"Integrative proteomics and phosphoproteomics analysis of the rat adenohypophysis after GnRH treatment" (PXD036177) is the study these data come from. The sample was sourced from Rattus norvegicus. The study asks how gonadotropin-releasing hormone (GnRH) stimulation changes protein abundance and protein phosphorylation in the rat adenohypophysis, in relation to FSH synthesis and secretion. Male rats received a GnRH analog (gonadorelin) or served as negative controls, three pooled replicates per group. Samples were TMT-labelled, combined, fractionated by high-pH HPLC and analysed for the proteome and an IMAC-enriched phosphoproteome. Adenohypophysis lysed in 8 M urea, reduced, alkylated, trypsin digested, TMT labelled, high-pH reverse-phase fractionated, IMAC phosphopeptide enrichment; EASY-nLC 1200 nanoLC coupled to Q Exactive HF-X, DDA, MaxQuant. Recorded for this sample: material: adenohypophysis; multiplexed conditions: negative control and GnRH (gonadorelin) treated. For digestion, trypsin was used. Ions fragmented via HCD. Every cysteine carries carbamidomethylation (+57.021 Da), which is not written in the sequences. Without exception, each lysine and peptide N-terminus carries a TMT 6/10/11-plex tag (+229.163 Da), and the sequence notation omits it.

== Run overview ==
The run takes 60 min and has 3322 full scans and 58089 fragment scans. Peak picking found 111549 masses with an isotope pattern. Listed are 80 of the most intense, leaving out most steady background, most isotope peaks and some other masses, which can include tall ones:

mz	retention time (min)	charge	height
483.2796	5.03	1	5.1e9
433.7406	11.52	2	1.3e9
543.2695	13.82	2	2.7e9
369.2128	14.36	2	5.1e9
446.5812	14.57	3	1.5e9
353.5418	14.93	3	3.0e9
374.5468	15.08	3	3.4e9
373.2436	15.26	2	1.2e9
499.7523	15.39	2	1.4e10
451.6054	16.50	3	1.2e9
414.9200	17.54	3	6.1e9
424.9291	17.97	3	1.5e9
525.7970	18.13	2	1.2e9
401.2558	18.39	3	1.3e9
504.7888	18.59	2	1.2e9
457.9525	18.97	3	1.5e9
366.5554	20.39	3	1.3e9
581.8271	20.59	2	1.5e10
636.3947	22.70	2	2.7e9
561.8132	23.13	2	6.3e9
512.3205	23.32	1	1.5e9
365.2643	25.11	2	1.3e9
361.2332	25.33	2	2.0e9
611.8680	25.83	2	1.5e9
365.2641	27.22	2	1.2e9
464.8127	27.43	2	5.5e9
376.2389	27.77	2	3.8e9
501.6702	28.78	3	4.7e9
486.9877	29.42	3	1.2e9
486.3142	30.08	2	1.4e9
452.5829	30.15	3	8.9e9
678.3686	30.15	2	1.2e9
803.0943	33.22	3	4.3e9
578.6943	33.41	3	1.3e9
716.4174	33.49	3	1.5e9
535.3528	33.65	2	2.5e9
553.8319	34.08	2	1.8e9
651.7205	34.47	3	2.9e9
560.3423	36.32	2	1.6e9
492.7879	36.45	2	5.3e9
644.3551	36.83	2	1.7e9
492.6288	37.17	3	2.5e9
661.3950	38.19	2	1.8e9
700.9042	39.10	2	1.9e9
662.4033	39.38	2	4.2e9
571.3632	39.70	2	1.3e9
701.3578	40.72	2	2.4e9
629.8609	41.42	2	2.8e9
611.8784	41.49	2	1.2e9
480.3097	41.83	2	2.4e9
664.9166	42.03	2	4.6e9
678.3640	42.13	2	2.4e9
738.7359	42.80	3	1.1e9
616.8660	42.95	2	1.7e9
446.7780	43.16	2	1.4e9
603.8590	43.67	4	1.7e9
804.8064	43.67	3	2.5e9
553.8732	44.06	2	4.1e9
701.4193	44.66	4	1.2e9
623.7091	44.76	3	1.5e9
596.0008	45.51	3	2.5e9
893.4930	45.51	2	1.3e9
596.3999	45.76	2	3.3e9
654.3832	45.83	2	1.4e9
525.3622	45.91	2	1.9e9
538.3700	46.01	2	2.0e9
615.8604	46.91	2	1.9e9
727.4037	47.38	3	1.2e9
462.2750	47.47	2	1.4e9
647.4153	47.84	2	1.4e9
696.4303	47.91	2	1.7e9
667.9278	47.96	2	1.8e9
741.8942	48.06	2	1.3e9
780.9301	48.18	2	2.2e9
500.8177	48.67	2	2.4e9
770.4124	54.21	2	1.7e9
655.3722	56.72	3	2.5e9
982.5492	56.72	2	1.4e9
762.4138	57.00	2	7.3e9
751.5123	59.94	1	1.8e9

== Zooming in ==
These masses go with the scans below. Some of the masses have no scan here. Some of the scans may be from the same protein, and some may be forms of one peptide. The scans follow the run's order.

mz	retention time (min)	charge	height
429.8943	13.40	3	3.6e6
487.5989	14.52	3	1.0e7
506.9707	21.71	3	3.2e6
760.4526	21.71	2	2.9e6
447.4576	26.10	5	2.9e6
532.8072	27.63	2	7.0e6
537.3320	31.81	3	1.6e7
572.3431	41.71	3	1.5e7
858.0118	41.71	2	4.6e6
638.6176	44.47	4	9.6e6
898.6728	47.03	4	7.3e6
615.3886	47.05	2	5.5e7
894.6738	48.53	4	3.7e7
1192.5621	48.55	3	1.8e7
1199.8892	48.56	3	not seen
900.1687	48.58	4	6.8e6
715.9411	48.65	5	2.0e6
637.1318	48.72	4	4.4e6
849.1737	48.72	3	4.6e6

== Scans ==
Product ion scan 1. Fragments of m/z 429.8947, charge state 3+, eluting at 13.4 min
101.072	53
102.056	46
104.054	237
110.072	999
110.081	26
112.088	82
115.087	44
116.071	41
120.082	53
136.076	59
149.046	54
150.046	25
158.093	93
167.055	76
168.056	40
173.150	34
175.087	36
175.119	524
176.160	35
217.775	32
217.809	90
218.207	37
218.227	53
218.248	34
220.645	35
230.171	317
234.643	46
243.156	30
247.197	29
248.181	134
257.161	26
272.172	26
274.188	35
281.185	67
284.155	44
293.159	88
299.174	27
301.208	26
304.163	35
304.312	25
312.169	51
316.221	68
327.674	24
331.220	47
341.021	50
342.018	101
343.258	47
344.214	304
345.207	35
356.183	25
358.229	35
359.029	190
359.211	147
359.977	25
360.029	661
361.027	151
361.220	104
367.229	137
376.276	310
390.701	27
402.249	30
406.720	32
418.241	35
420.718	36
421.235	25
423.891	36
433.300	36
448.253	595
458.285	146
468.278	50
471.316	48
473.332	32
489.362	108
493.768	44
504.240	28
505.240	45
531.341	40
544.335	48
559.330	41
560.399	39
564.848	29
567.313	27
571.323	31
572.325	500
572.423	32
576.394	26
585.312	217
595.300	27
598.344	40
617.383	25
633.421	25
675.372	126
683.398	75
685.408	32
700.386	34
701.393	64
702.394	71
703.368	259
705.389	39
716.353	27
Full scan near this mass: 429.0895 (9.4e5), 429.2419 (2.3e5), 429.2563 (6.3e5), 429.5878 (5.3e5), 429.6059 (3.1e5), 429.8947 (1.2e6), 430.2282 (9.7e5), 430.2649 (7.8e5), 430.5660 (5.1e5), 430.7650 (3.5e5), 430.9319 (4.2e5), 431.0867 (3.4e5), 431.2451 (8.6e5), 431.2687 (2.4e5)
First choice: EVNMHSSVR
Assignment confidence: confident
Source protein: Transmembrane protein 168 (Tmem168, Q5PQM0)
Peak annotations: imm E 102.056, imm M 104.054, imm H 110.072, imm R-NH3 112.088, y1-NH3 158.093, y1 175.119, intact tag 230.171, y2-NH3 257.161, y2 274.188, y5-H2O++ 284.155, y5++ 293.159, a1 331.220, b1 359.211, y3 361.220, b5++ 420.718, precursor-H2O+++ 423.891, y4 448.253, b2 458.285, a3 544.335, b3 572.325, y5 585.312, a4 675.372, b4 703.368, y6 716.353

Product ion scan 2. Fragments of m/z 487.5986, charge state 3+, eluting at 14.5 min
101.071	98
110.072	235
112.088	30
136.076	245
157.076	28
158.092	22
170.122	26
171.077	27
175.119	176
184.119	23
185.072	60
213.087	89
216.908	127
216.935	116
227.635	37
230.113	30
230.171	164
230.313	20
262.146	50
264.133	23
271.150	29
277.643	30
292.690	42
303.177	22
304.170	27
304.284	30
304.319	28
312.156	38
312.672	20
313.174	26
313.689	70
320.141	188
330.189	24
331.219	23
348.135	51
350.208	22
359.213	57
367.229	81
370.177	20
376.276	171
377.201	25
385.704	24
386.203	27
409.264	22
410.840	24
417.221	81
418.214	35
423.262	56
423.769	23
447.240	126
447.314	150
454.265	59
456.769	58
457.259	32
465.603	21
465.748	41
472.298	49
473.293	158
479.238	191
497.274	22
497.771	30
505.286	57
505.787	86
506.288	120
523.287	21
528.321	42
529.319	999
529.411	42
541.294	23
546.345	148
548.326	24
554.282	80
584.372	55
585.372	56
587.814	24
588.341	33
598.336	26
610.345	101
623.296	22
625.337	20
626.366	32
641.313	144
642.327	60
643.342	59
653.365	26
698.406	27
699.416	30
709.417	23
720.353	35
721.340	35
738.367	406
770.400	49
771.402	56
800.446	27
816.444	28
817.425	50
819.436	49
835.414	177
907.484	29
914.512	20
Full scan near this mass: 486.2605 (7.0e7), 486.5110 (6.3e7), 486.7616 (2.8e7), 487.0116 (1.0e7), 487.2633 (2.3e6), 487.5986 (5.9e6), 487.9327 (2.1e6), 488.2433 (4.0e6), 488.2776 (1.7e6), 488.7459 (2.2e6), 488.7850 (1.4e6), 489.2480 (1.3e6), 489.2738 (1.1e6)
First choice: ELGPPPSHNAGR
Assignment confidence: confident
Source protein: Solute carrier family 41 member (Slc41a3, A0A8I6A7H0)
Peak annotations: imm H 110.072, imm R-NH3 112.088, y1-NH3 158.092, y1 175.119, intact tag 230.171, y5++ 277.643, y3 303.177, y6-H2O++ 312.156, a1 331.219, b1 359.213, y4 417.221, y8++ 418.214, b2 472.298, b3 529.319, y5 554.282, y6-H2O 623.296, b4 626.366, y6 641.313, y7-H2O 720.353, y7-NH3 721.340, y7 738.367, y8 835.414

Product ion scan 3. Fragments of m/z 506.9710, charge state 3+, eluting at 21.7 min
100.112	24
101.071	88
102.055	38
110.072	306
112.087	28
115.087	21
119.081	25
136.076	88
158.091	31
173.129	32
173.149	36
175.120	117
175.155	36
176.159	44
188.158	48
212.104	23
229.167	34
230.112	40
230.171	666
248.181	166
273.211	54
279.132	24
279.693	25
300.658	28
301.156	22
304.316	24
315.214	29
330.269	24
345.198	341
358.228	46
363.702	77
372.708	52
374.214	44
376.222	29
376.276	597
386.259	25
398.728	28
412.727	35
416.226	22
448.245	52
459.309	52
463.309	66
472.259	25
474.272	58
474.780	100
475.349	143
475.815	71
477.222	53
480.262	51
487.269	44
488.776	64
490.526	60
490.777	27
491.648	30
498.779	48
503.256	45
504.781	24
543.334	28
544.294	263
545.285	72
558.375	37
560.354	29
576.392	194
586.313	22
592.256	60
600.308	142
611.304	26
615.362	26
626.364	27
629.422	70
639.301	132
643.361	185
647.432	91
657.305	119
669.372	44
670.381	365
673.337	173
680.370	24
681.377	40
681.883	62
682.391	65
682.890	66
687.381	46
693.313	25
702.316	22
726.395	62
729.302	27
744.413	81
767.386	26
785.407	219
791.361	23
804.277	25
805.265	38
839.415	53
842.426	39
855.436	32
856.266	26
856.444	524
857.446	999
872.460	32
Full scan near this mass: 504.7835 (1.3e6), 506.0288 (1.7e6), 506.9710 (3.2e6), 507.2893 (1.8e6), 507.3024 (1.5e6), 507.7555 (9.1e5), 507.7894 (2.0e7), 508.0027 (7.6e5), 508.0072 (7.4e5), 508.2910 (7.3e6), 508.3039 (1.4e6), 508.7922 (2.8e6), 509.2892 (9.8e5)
First choice: QGEVTQATVK
Assignment confidence: confident
Source protein: FYVE and coiled-coil domain-containing protein 1 (Fyco1, D3Z9D2)
Peak annotations: imm Q 101.071, imm E 102.055, intact tag 230.171, y3-H2O++ 279.693, y4-H2O++ 315.214, b1 358.228, y1 376.276, y2 475.349, b3 544.294, y3-H2O 558.375, y3 576.392, y4-H2O 629.422, b4 643.361, y4 647.432, b5-H2O 726.395, b5 744.413, b6-NH3 855.436, b6 872.460

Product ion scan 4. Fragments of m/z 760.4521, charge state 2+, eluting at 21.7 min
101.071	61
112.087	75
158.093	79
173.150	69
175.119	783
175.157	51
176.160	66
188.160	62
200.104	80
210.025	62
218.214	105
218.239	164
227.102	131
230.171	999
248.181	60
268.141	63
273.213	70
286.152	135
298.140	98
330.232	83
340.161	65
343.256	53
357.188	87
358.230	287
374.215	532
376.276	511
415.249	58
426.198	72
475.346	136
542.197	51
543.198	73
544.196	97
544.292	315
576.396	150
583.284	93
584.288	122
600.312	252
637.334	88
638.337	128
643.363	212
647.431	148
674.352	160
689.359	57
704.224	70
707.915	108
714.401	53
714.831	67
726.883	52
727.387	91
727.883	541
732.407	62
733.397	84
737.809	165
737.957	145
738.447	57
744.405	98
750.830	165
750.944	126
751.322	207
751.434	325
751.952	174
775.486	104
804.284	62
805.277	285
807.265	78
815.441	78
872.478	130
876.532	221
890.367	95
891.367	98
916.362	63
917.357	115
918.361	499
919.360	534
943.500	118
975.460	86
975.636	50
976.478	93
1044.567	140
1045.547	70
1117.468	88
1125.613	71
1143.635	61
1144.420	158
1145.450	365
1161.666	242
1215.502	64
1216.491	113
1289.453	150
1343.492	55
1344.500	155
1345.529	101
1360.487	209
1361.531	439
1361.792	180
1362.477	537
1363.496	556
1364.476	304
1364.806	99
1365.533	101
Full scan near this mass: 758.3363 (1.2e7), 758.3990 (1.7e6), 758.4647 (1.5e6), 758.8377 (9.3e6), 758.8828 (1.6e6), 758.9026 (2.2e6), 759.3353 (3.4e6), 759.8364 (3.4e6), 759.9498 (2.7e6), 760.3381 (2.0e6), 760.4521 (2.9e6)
First choice: QGEVTQATVK with an M+1 precursor
Assignment confidence: confident
Source protein: FYVE and coiled-coil domain-containing protein 1 (Fyco1, D3Z9D2)
Peak annotations: imm Q 101.071, intact tag 230.171, a1 330.232, b1 358.230, y1 376.276, b2 415.249, y2 475.346, b3 544.292, y3 576.396, b4 643.363, y4 647.431, b5-NH3 727.387, b5 744.405, precursor-H2O++ 750.944, precursor-NH3++ 751.434, y5 775.486, b6 872.478, y6 876.532, b7 943.500, b8 1044.567, b9-H2O 1125.613, b9 1143.635, y9 1161.666

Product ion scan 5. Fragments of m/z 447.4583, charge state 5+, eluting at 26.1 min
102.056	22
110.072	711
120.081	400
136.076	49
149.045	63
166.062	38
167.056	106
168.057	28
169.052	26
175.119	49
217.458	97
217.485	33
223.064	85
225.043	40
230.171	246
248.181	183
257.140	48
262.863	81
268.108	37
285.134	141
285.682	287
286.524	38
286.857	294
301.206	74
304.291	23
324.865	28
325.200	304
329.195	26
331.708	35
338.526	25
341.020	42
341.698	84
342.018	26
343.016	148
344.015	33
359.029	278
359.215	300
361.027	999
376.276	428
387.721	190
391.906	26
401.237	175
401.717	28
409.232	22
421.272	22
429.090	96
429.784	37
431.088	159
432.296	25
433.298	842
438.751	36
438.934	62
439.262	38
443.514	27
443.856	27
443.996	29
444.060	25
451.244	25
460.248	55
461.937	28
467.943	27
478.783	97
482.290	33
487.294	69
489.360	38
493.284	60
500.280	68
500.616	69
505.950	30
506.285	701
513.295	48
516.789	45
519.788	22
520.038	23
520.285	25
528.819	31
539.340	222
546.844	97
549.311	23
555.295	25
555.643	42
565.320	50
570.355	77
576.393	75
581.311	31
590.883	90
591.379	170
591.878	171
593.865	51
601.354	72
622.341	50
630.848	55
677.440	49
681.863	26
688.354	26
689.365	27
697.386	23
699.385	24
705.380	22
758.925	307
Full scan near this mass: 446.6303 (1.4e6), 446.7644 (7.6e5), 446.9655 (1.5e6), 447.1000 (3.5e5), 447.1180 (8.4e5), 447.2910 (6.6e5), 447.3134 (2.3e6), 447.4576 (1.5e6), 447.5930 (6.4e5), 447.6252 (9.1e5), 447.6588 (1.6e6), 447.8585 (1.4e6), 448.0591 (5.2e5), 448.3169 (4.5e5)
First choice: RKDDVELSDFHGK
Assignment confidence: confident
Source protein: Pyruvate dehydrogenase phosphatase regulatory subunit, mitochondrial (Pdpr, A0A8I5ZQQ3)
Peak annotations: imm E 102.056, imm H 110.072, imm F 120.081, intact tag 230.171, internal FH-CO 257.140, internal FH 285.134, y3++ 285.682, b3+++ 286.857, b4+++ 325.200, y4++ 359.215, y1 376.276, b6+++ 401.237, b3-NH3++ 421.272, b3++ 429.784, y2 433.298, b7+++ 438.934, precursor-H2O^5 443.856, precursor-NH3^5 444.060, y6-H2O++ 451.244, y6++ 460.248, b8+++ 467.943, b4-NH3++ 478.783, b4++ 487.294, b9+++ 506.285, y7++ 516.789, y3 570.355, y8++ 581.311, b6++ 601.354, y9-NH3++ 622.341, y9++ 630.848, y10++ 688.354, b9++ 758.925

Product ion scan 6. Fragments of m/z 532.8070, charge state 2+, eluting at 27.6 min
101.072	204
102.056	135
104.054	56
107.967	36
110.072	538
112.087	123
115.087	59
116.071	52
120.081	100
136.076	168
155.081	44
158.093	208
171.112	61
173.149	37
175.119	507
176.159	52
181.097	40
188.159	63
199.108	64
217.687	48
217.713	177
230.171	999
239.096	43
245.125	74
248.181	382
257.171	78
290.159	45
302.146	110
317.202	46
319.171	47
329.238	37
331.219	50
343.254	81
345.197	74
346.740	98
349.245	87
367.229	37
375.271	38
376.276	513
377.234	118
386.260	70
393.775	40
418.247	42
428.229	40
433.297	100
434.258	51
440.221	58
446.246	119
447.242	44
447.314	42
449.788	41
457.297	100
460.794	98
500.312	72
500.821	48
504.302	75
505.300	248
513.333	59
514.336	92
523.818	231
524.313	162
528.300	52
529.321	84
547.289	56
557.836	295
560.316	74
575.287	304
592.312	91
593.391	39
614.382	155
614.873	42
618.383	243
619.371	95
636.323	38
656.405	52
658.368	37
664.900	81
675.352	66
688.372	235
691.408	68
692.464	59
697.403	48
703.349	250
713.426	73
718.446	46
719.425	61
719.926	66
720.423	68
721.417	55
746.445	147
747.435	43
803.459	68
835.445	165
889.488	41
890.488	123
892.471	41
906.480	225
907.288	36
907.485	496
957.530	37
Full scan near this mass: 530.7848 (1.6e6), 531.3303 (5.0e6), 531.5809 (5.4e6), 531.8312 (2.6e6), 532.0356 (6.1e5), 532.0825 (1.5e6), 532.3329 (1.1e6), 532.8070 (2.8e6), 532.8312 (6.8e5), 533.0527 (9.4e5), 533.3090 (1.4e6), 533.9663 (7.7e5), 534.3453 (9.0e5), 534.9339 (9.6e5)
First choice: FGALQGSR
Assignment confidence: confident
Source protein: Pyruvate dehydrogenase phosphatase regulatory subunit, mitochondrial (Pdpr, A0A8I5ZQQ3)
Peak annotations: imm Q 101.072, imm R-NH3 112.087, imm F 120.081, y1-NH3 158.093, y1 175.119, intact tag 230.171, y2-NH3 245.125, y3-NH3 302.146, y3 319.171, a1 349.245, b1 377.234, b2 434.258, b3 505.300, y5 560.316, b4 618.383, y7 688.372, a5 718.446, b5 746.445, b6 803.459, b7 890.488

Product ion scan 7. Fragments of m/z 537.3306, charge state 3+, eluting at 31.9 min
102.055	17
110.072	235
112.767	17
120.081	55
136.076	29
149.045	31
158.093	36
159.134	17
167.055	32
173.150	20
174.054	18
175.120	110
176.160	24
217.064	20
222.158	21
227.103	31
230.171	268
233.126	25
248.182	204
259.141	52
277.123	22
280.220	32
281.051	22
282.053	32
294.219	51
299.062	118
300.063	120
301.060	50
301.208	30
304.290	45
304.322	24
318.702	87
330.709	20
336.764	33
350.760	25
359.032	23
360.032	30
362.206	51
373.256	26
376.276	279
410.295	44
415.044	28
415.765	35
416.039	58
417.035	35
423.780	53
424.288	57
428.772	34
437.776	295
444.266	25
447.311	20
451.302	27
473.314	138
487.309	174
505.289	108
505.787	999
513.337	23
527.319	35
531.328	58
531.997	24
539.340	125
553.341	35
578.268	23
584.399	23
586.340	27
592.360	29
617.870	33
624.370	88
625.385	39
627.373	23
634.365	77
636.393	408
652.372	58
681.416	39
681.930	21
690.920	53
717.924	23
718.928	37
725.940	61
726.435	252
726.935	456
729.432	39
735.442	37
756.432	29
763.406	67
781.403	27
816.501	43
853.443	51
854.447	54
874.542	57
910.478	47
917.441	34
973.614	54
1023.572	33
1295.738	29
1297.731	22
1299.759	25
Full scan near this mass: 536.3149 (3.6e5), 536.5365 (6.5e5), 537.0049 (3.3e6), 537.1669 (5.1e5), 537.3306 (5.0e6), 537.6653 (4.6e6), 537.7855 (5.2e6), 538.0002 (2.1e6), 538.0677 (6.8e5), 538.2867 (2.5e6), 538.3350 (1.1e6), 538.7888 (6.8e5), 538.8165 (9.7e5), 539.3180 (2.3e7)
First choice: KLFEEEK
Assignment confidence: probable
Source protein: Large ribosomal subunit protein bL9m (Mrpl9, Q641X9)
Peak annotations: imm E 102.055, imm F 120.081, intact tag 230.171, b1++ 294.219, b2++ 350.760, y1 376.276, b3++ 424.288, y2-H2O 487.309, precursor-H2O+++ 531.328, b5++ 553.341, b6++ 617.870, y3 634.365, y4 763.406, y5 910.478, y6 1023.572

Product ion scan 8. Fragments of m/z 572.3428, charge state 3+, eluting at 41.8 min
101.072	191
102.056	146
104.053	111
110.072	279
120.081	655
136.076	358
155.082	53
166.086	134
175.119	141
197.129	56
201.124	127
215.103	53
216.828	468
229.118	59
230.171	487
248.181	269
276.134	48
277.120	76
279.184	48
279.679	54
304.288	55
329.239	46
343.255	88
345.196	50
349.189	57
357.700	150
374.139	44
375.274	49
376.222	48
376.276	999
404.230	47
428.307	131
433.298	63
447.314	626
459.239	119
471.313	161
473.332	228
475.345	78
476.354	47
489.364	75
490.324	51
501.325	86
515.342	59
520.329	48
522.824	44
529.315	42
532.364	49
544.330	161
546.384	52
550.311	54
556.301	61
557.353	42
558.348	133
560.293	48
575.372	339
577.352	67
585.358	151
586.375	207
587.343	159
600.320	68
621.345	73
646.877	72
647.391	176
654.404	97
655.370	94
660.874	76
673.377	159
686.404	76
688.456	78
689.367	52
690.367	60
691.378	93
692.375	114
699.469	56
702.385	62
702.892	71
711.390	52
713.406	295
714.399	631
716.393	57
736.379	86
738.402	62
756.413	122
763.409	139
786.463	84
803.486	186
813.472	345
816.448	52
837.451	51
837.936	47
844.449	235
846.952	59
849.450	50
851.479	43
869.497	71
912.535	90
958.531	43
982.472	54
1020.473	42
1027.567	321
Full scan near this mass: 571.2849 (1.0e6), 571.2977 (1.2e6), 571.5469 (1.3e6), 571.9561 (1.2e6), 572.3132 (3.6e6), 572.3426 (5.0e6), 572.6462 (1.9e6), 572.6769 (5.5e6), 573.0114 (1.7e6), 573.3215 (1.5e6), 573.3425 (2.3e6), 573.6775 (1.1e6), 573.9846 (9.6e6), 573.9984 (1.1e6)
First choice: LQNEVVDLQAK
Assignment confidence: confident
Source protein: FYVE and coiled-coil domain-containing protein 1 (Fyco1, D3Z9D2)
Peak annotations: imm Q 101.072, imm E 102.056, intact tag 230.171, y3-NH3++ 279.679, b1 343.255, y1 376.276, y2 447.314, b2 471.313, y3-NH3 558.348, y3 575.372, b3 585.358, a4 686.404, y4 688.456, b4 714.399, y5-NH3 786.463, y5 803.486, b5 813.472, b6 912.535, b7 1027.567

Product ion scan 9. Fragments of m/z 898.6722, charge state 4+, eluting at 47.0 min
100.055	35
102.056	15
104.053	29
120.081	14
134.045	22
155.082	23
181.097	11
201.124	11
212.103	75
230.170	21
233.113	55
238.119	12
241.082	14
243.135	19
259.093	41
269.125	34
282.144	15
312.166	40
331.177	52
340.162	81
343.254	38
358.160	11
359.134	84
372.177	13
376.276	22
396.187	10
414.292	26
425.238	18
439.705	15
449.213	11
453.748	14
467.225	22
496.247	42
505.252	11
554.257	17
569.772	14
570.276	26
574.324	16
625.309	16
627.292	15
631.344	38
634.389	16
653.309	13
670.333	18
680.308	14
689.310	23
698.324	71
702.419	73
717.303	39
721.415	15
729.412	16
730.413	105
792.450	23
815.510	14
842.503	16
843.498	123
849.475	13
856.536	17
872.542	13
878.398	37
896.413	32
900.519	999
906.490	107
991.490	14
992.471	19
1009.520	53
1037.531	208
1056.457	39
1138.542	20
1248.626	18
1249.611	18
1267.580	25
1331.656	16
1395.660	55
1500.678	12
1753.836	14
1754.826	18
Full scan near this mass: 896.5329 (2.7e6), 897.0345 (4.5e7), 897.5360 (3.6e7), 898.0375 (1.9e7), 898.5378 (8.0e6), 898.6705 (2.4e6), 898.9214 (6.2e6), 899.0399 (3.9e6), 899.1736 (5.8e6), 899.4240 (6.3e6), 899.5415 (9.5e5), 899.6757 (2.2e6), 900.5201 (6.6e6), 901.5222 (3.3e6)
First choice: LYQSAGGMPGGM[Oxidation]PGGFPGGGAPPSGGASSGPTIEEVD
Assignment confidence: probable
Source protein: Heat shock cognate 71 kDa protein (Hspa8, P63018)
Peak annotations: imm E 102.056, imm M 104.053, imm F 120.081, y1 134.045, intact tag 230.170, y2 233.113, b1 343.254, b4 721.415, b5 792.450, b6 849.475, b7 906.490, b8 1037.531, b11 1248.626, b12-CH4SO 1331.656, b12 1395.660, b16 1753.836, b16 isotope 1754.826

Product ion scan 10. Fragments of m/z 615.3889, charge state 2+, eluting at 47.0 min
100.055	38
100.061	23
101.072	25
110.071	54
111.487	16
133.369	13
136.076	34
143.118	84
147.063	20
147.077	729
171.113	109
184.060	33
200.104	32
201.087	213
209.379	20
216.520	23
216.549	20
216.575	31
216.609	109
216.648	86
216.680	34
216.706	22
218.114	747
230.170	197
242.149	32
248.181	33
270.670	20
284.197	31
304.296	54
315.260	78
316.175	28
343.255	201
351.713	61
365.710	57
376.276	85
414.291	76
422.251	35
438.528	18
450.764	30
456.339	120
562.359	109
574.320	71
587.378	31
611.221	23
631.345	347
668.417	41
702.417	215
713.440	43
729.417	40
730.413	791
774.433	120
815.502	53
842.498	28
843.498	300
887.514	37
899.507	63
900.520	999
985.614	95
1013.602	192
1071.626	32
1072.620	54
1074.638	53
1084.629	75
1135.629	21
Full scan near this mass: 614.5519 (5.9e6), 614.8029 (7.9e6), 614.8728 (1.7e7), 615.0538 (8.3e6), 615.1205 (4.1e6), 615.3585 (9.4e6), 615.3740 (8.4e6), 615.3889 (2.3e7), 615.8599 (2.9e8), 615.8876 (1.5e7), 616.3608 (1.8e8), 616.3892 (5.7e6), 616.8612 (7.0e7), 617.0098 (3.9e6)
First choice: none found
Several fragments fit a peptide of similar m/z: LACGVIGIAQ [z=2] - y1 147.077, y2 218.114, b2 414.291, b3 574.320, b4 631.345, b5 730.413, b6 843.498, b7 900.520, b8 1013.602

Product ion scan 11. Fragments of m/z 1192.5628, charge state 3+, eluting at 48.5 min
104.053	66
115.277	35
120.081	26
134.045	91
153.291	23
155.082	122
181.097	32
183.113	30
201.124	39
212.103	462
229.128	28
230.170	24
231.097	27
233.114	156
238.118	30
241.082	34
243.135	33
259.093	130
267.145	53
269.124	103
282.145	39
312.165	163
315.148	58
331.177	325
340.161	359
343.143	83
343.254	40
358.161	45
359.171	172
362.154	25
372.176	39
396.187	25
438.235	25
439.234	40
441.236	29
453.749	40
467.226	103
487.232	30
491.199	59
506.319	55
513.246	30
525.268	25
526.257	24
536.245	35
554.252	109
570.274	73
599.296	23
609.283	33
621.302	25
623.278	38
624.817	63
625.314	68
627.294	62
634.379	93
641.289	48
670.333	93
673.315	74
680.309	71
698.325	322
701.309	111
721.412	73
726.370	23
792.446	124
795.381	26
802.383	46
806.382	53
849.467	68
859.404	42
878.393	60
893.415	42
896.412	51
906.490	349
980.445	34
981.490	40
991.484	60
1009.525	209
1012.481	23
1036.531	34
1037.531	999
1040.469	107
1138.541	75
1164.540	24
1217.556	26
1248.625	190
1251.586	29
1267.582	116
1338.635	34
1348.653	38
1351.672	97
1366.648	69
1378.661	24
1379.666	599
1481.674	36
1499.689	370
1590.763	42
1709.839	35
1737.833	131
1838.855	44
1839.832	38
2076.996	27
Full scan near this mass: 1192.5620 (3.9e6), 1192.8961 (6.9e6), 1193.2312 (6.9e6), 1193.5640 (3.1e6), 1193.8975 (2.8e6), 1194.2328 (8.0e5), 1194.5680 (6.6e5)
Compared with scan 9, this peptide measures about 15.99 Da lighter. Recurring here: scan 9's b4, b5, b6, b7, b8, b11, y1 and y2. Shifted by that mass: scan 9's b12 to 1379.666, b16 to 1737.833.
First choice: LYQSAGGMPGGMPGGFPGGGAPPSGGASSGPTIEEVD
Assignment confidence: confident
Source protein: Heat shock cognate 71 kDa protein (Hspa8, P63018)
Peak annotations: imm M 104.053, imm F 120.081, y1 134.045, internal PG 155.082, internal PGG 212.103, intact tag 230.170, internal EE-CO 231.097, y2 233.114, internal EE-H2O 241.082, internal IE 243.135, internal EE 259.093, internal PGGG 269.124, internal PPS 282.145, internal PGGGA 340.161, internal GGMP 343.143, b1 343.254, internal EEV 358.161, internal PGGF 359.171, y3 362.154, internal IEE 372.176, internal PPSGG 396.187, internal PTIE 441.236, internal PPSGGA 467.226, y4 491.199, b2 506.319, internal PGGFPG 513.246, internal PTIEE 570.274, b3 634.379, b4 721.412, b5 792.446, y7 802.383, b6 849.467, y8 859.404, b7 906.490, b8 1037.531, b11 1248.625, a12 1351.672, b12 1379.666, y16-H2O 1481.674, y16 1499.689, b15 1590.763, a16 1709.839, b16 1737.833, y21 1838.855, b21 2076.996

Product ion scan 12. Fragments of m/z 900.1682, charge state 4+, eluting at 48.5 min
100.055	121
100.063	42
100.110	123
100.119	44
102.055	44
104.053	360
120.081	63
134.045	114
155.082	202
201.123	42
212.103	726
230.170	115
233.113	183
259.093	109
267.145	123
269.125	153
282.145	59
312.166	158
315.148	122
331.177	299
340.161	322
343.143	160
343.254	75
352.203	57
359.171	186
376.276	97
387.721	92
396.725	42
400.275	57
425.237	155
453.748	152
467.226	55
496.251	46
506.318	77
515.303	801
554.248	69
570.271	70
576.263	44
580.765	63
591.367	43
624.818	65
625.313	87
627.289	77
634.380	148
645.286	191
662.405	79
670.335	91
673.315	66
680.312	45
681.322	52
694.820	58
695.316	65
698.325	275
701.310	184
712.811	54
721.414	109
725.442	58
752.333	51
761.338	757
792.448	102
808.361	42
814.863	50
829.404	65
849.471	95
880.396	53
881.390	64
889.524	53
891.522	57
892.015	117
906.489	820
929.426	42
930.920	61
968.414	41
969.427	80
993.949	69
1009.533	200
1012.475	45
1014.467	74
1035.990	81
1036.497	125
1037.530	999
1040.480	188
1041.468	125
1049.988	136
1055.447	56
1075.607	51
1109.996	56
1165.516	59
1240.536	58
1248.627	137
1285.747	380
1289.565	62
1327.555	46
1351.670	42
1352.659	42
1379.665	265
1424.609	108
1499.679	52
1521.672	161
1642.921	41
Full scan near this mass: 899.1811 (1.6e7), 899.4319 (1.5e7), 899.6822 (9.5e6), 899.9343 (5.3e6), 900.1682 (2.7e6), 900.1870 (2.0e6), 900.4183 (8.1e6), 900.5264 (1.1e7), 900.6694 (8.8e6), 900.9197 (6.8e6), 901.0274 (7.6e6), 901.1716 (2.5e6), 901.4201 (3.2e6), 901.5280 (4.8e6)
Compared with scan 11, the neutral mass is about 21.98 Da heavier. Recurring here: scan 11's b5, b6, b7, b8, b11, b12, y1 and y2. Shifted by that mass: scan 11's y8 to 881.390, y16 to 1521.672.
First choice: LYQSAGGMPGGMPGGFPGGGAPPSGGASSGPTIEEVD with a sodium ion in place of a proton (+21.982 Da) (unlocalised)
Assignment confidence: probable
Source protein: Heat shock cognate 71 kDa protein (Hspa8, P63018)
Peak annotations: imm E 102.055, imm M 104.053, imm F 120.081, y1 134.045, internal PGG 212.103, intact tag 230.170, y2 233.113, internal PGGG 269.125, internal PPS 282.145, internal PGGGA 340.161, internal GGMP 343.143, b1 343.254, internal PGGF 359.171, internal PPSGGA 467.226, b2 506.318, b3 634.380, b4 721.414, b5 792.448, b6 849.471, y8 881.390, b7 906.489, y9 968.414, a8 1009.533, b8 1037.530, y10 1055.447, y13 1240.536, b11 1248.627, y14 1327.555, a12 1351.670, b12 1379.665, y15 1424.609, y16 1521.672

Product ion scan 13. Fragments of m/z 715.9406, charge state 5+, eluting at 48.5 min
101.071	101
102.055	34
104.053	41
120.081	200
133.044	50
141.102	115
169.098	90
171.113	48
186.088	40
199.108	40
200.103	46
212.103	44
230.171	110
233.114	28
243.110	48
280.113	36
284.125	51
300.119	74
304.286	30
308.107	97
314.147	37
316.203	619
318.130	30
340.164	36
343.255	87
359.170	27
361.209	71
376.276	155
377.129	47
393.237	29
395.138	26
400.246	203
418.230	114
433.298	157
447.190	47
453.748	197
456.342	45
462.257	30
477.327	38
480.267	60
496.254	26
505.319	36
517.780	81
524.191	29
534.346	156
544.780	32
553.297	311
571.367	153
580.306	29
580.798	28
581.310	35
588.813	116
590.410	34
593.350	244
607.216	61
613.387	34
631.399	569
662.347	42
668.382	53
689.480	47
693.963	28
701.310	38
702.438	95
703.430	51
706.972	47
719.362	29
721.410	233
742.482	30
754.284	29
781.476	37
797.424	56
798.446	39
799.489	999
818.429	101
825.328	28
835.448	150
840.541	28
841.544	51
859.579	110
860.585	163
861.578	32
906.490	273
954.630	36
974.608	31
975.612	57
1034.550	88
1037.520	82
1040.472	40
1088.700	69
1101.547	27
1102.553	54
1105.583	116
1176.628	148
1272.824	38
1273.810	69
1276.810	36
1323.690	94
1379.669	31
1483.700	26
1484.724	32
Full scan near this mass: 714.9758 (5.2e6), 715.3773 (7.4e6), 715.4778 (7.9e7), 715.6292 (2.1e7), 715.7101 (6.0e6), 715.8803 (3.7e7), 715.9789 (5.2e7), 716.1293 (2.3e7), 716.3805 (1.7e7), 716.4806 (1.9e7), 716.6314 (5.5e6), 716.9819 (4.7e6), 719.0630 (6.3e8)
The same neutral mass as scan 11, at another charge and at about the same time. Shared peaks include that scan's b1, b4, b7, b12 and y2.
First choice: LYQSAGGMPGGMPGGFPGGGAPPSGGASSGPTIEEVD
Assignment confidence: possible
Source protein: Heat shock cognate 71 kDa protein (Hspa8, P63018), if the peptide is right
Peak annotations: imm Q 101.071, imm E 102.055, imm M 104.053, imm F 120.081, intact tag 230.171, y2 233.114, b1 343.255, b4 721.410, b7 906.490, b12 1379.669
Likely co-fragmented peptide: YSIQNAQAAFCFSETIPAPTGK [z=4] - y1 376.276, y2 433.298, b2 480.267, y3 534.346, b3 593.350, y4 631.399, y5 702.438, y6 799.489, b5 835.448, b7 1034.550, b8 1105.583, b9 1176.628, b10 1323.690

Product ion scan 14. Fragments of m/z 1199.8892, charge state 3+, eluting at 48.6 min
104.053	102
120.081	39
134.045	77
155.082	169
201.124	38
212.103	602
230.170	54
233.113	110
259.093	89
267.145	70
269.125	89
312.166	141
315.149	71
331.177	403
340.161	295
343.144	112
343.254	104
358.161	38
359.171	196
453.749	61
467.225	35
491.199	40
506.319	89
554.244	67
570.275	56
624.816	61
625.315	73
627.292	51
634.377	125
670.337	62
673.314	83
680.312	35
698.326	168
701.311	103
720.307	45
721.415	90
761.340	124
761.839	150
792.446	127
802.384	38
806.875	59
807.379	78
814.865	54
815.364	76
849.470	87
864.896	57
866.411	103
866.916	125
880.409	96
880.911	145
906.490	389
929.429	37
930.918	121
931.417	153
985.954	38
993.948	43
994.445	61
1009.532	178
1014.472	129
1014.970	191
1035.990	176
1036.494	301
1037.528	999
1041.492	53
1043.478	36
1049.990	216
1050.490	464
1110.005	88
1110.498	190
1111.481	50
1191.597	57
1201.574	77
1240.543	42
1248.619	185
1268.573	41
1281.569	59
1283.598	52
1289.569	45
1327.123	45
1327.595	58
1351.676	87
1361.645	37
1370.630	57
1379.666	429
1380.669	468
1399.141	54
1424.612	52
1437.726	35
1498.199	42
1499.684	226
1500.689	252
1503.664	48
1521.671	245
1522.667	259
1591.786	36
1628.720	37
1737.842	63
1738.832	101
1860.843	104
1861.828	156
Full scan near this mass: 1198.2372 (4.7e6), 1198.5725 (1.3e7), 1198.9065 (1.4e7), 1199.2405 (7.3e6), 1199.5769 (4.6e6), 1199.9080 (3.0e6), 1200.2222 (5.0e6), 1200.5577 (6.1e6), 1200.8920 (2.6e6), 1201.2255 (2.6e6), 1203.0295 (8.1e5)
The same neutral mass and time as scan 12, whose b7, b8, b11, b12, y2, y13, y15 and y16 are here too. So it is probably the same peptide, though this scan can't settle it alone.
First choice: unknown

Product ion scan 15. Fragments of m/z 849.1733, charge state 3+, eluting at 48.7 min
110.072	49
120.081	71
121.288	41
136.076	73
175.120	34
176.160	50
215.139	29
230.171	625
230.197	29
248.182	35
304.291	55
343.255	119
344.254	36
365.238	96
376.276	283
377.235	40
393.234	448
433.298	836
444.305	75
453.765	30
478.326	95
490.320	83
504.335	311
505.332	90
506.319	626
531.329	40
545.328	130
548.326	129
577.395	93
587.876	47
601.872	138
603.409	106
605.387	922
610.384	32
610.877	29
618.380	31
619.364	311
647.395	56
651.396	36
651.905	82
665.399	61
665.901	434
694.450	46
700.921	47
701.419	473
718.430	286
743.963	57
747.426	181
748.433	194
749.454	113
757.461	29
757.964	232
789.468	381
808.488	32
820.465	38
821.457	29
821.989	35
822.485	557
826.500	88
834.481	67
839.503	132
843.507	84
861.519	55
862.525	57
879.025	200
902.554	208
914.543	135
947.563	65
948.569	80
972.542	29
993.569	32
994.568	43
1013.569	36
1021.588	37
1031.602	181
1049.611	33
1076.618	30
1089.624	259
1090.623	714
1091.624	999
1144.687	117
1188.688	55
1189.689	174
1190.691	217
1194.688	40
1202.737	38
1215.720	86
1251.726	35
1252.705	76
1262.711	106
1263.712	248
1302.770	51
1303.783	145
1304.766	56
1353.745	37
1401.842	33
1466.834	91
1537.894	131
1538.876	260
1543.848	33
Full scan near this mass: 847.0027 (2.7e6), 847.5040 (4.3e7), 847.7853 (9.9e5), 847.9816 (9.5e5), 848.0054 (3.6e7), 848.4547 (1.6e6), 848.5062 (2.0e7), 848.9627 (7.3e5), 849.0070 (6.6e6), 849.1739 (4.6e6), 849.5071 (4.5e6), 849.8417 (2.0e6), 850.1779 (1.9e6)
First choice: KLQTCLQALELAVDQK
Assignment confidence: confident
Source protein: FYVE and coiled-coil domain-containing protein 1 (Fyco1, D3Z9D2)
Peak annotations: intact tag 230.171, y1 376.276, y2 504.335, b5++ 545.328, b6++ 601.872, y3 619.364, b7++ 665.901, b8++ 701.419, y4 718.430, b9-NH3++ 749.454, b9++ 757.964, y5 789.468, b10++ 822.485, precursor-NH3+++ 843.507, b11++ 879.025, y6 902.554, b12++ 914.543, b14++ 1021.588, y7 1031.602, b15-H2O++ 1076.618, y8 1144.687, b6 1202.737, y9 1215.720, b8 1401.842

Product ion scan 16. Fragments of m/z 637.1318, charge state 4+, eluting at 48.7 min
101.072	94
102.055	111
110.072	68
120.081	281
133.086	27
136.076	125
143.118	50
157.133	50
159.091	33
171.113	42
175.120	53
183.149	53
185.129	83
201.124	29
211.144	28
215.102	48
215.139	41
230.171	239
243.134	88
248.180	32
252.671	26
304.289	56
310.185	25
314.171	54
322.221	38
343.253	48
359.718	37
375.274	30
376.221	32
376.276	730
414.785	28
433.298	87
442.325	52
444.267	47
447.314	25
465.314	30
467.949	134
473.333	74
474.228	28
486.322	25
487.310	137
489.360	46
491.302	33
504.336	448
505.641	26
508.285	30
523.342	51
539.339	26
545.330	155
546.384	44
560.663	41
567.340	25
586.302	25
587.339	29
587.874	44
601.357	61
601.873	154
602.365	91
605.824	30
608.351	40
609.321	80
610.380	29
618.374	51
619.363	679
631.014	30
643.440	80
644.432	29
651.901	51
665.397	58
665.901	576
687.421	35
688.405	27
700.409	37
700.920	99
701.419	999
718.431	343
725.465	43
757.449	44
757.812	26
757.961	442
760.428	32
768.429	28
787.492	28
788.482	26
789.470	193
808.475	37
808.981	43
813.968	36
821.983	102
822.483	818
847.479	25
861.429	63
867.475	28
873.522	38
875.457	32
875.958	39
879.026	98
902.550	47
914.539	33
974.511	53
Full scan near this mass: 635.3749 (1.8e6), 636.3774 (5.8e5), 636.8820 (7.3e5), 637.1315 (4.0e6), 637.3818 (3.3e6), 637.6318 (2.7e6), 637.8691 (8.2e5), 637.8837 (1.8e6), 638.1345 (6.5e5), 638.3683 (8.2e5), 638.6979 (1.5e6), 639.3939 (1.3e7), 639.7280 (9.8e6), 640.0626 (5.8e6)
The same neutral mass as scan 15, at another charge and at about the same time. Shared peaks include scan 15's b11++, b12++, y1, y2, y3, y4, y5 and y6.
First choice: KLQTCLQALELAVDQK
Assignment confidence: confident
Source protein: FYVE and coiled-coil domain-containing protein 1 (Fyco1, D3Z9D2)
Peak annotations: imm Q 101.072, imm E 102.055, internal AV-CO 143.118, internal AL-CO 157.133, internal AV 171.113, internal AL 185.129, internal VD 215.102, internal LE-CO 215.139, intact tag 230.171, internal LE 243.134, y2++ 252.671, y3++ 310.185, internal ALE 314.171, y4++ 359.718, y1 376.276, b4++ 465.314, y2-H2O 486.322, y2-NH3 487.310, y2 504.336, b5++ 545.330, y3-H2O 601.357, b6++ 601.873, y3 619.363, b7++ 665.901, b8++ 701.419, y4 718.431, b9++ 757.961, y5 789.470, b10-NH3++ 813.968, b10++ 822.483, b11++ 879.026, y6 902.550, b12++ 914.539

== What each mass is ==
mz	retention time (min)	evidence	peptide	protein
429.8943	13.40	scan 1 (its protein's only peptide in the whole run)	EVNMHSSVR	Tmem168 (rests on one peptide)
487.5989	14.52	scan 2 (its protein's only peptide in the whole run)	ELGPPPSHNAGR	Slc41a3 (rests on one peptide)
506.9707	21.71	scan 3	QGEVTQATVK	Fyco1
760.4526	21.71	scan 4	QGEVTQATVK with an M+1 precursor	Fyco1
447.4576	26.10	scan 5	RKDDVELSDFHGK	Pdpr
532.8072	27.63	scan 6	FGALQGSR	Pdpr
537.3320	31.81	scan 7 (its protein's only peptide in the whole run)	KLFEEEK	Mrpl9 (rests on one peptide)
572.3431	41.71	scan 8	LQNEVVDLQAK	Fyco1
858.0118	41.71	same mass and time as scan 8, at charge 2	LQNEVVDLQAK	Fyco1
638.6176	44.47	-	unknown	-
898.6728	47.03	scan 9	LYQSAGGMPGGM[Oxidation]PGGFPGGGAPPSGGASSGPTIEEVD	Hspa8
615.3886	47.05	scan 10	unknown	-
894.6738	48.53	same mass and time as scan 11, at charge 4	LYQSAGGMPGGMPGGFPGGGAPPSGGASSGPTIEEVD	Hspa8
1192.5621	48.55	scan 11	LYQSAGGMPGGMPGGFPGGGAPPSGGASSGPTIEEVD	Hspa8
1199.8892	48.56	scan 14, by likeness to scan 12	LYQSAGGMPGGMPGGFPGGGAPPSGGASSGPTIEEVD and a sodium ion in place of a proton (+21.982 Da), position not fixed by the fragments	Hspa8
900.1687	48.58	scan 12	LYQSAGGMPGGMPGGFPGGGAPPSGGASSGPTIEEVD + a sodium ion in place of a proton (+21.982 Da) (site open)	Hspa8
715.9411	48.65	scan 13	LYQSAGGMPGGMPGGFPGGGAPPSGGASSGPTIEEVD (uncertain)	Hspa8, if the peptide is right
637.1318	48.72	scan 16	KLQTCLQALELAVDQK	Fyco1
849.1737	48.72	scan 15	KLQTCLQALELAVDQK	Fyco1

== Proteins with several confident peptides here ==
- Scans 3, 4, 8, 15 and 16: 3 peptides of FYVE and coiled-coil domain-containing protein 1 (Fyco1, D3Z9D2). These scans cover residues 300-325 and 761-771 of its 1451 residues.
- Scans 5 and 6: 2 peptides of Pyruvate dehydrogenase phosphatase regulatory subunit, mitochondrial (Pdpr, A0A8I5ZQQ3). These scans cover residues 469-476 and 916-928 of its 928 residues.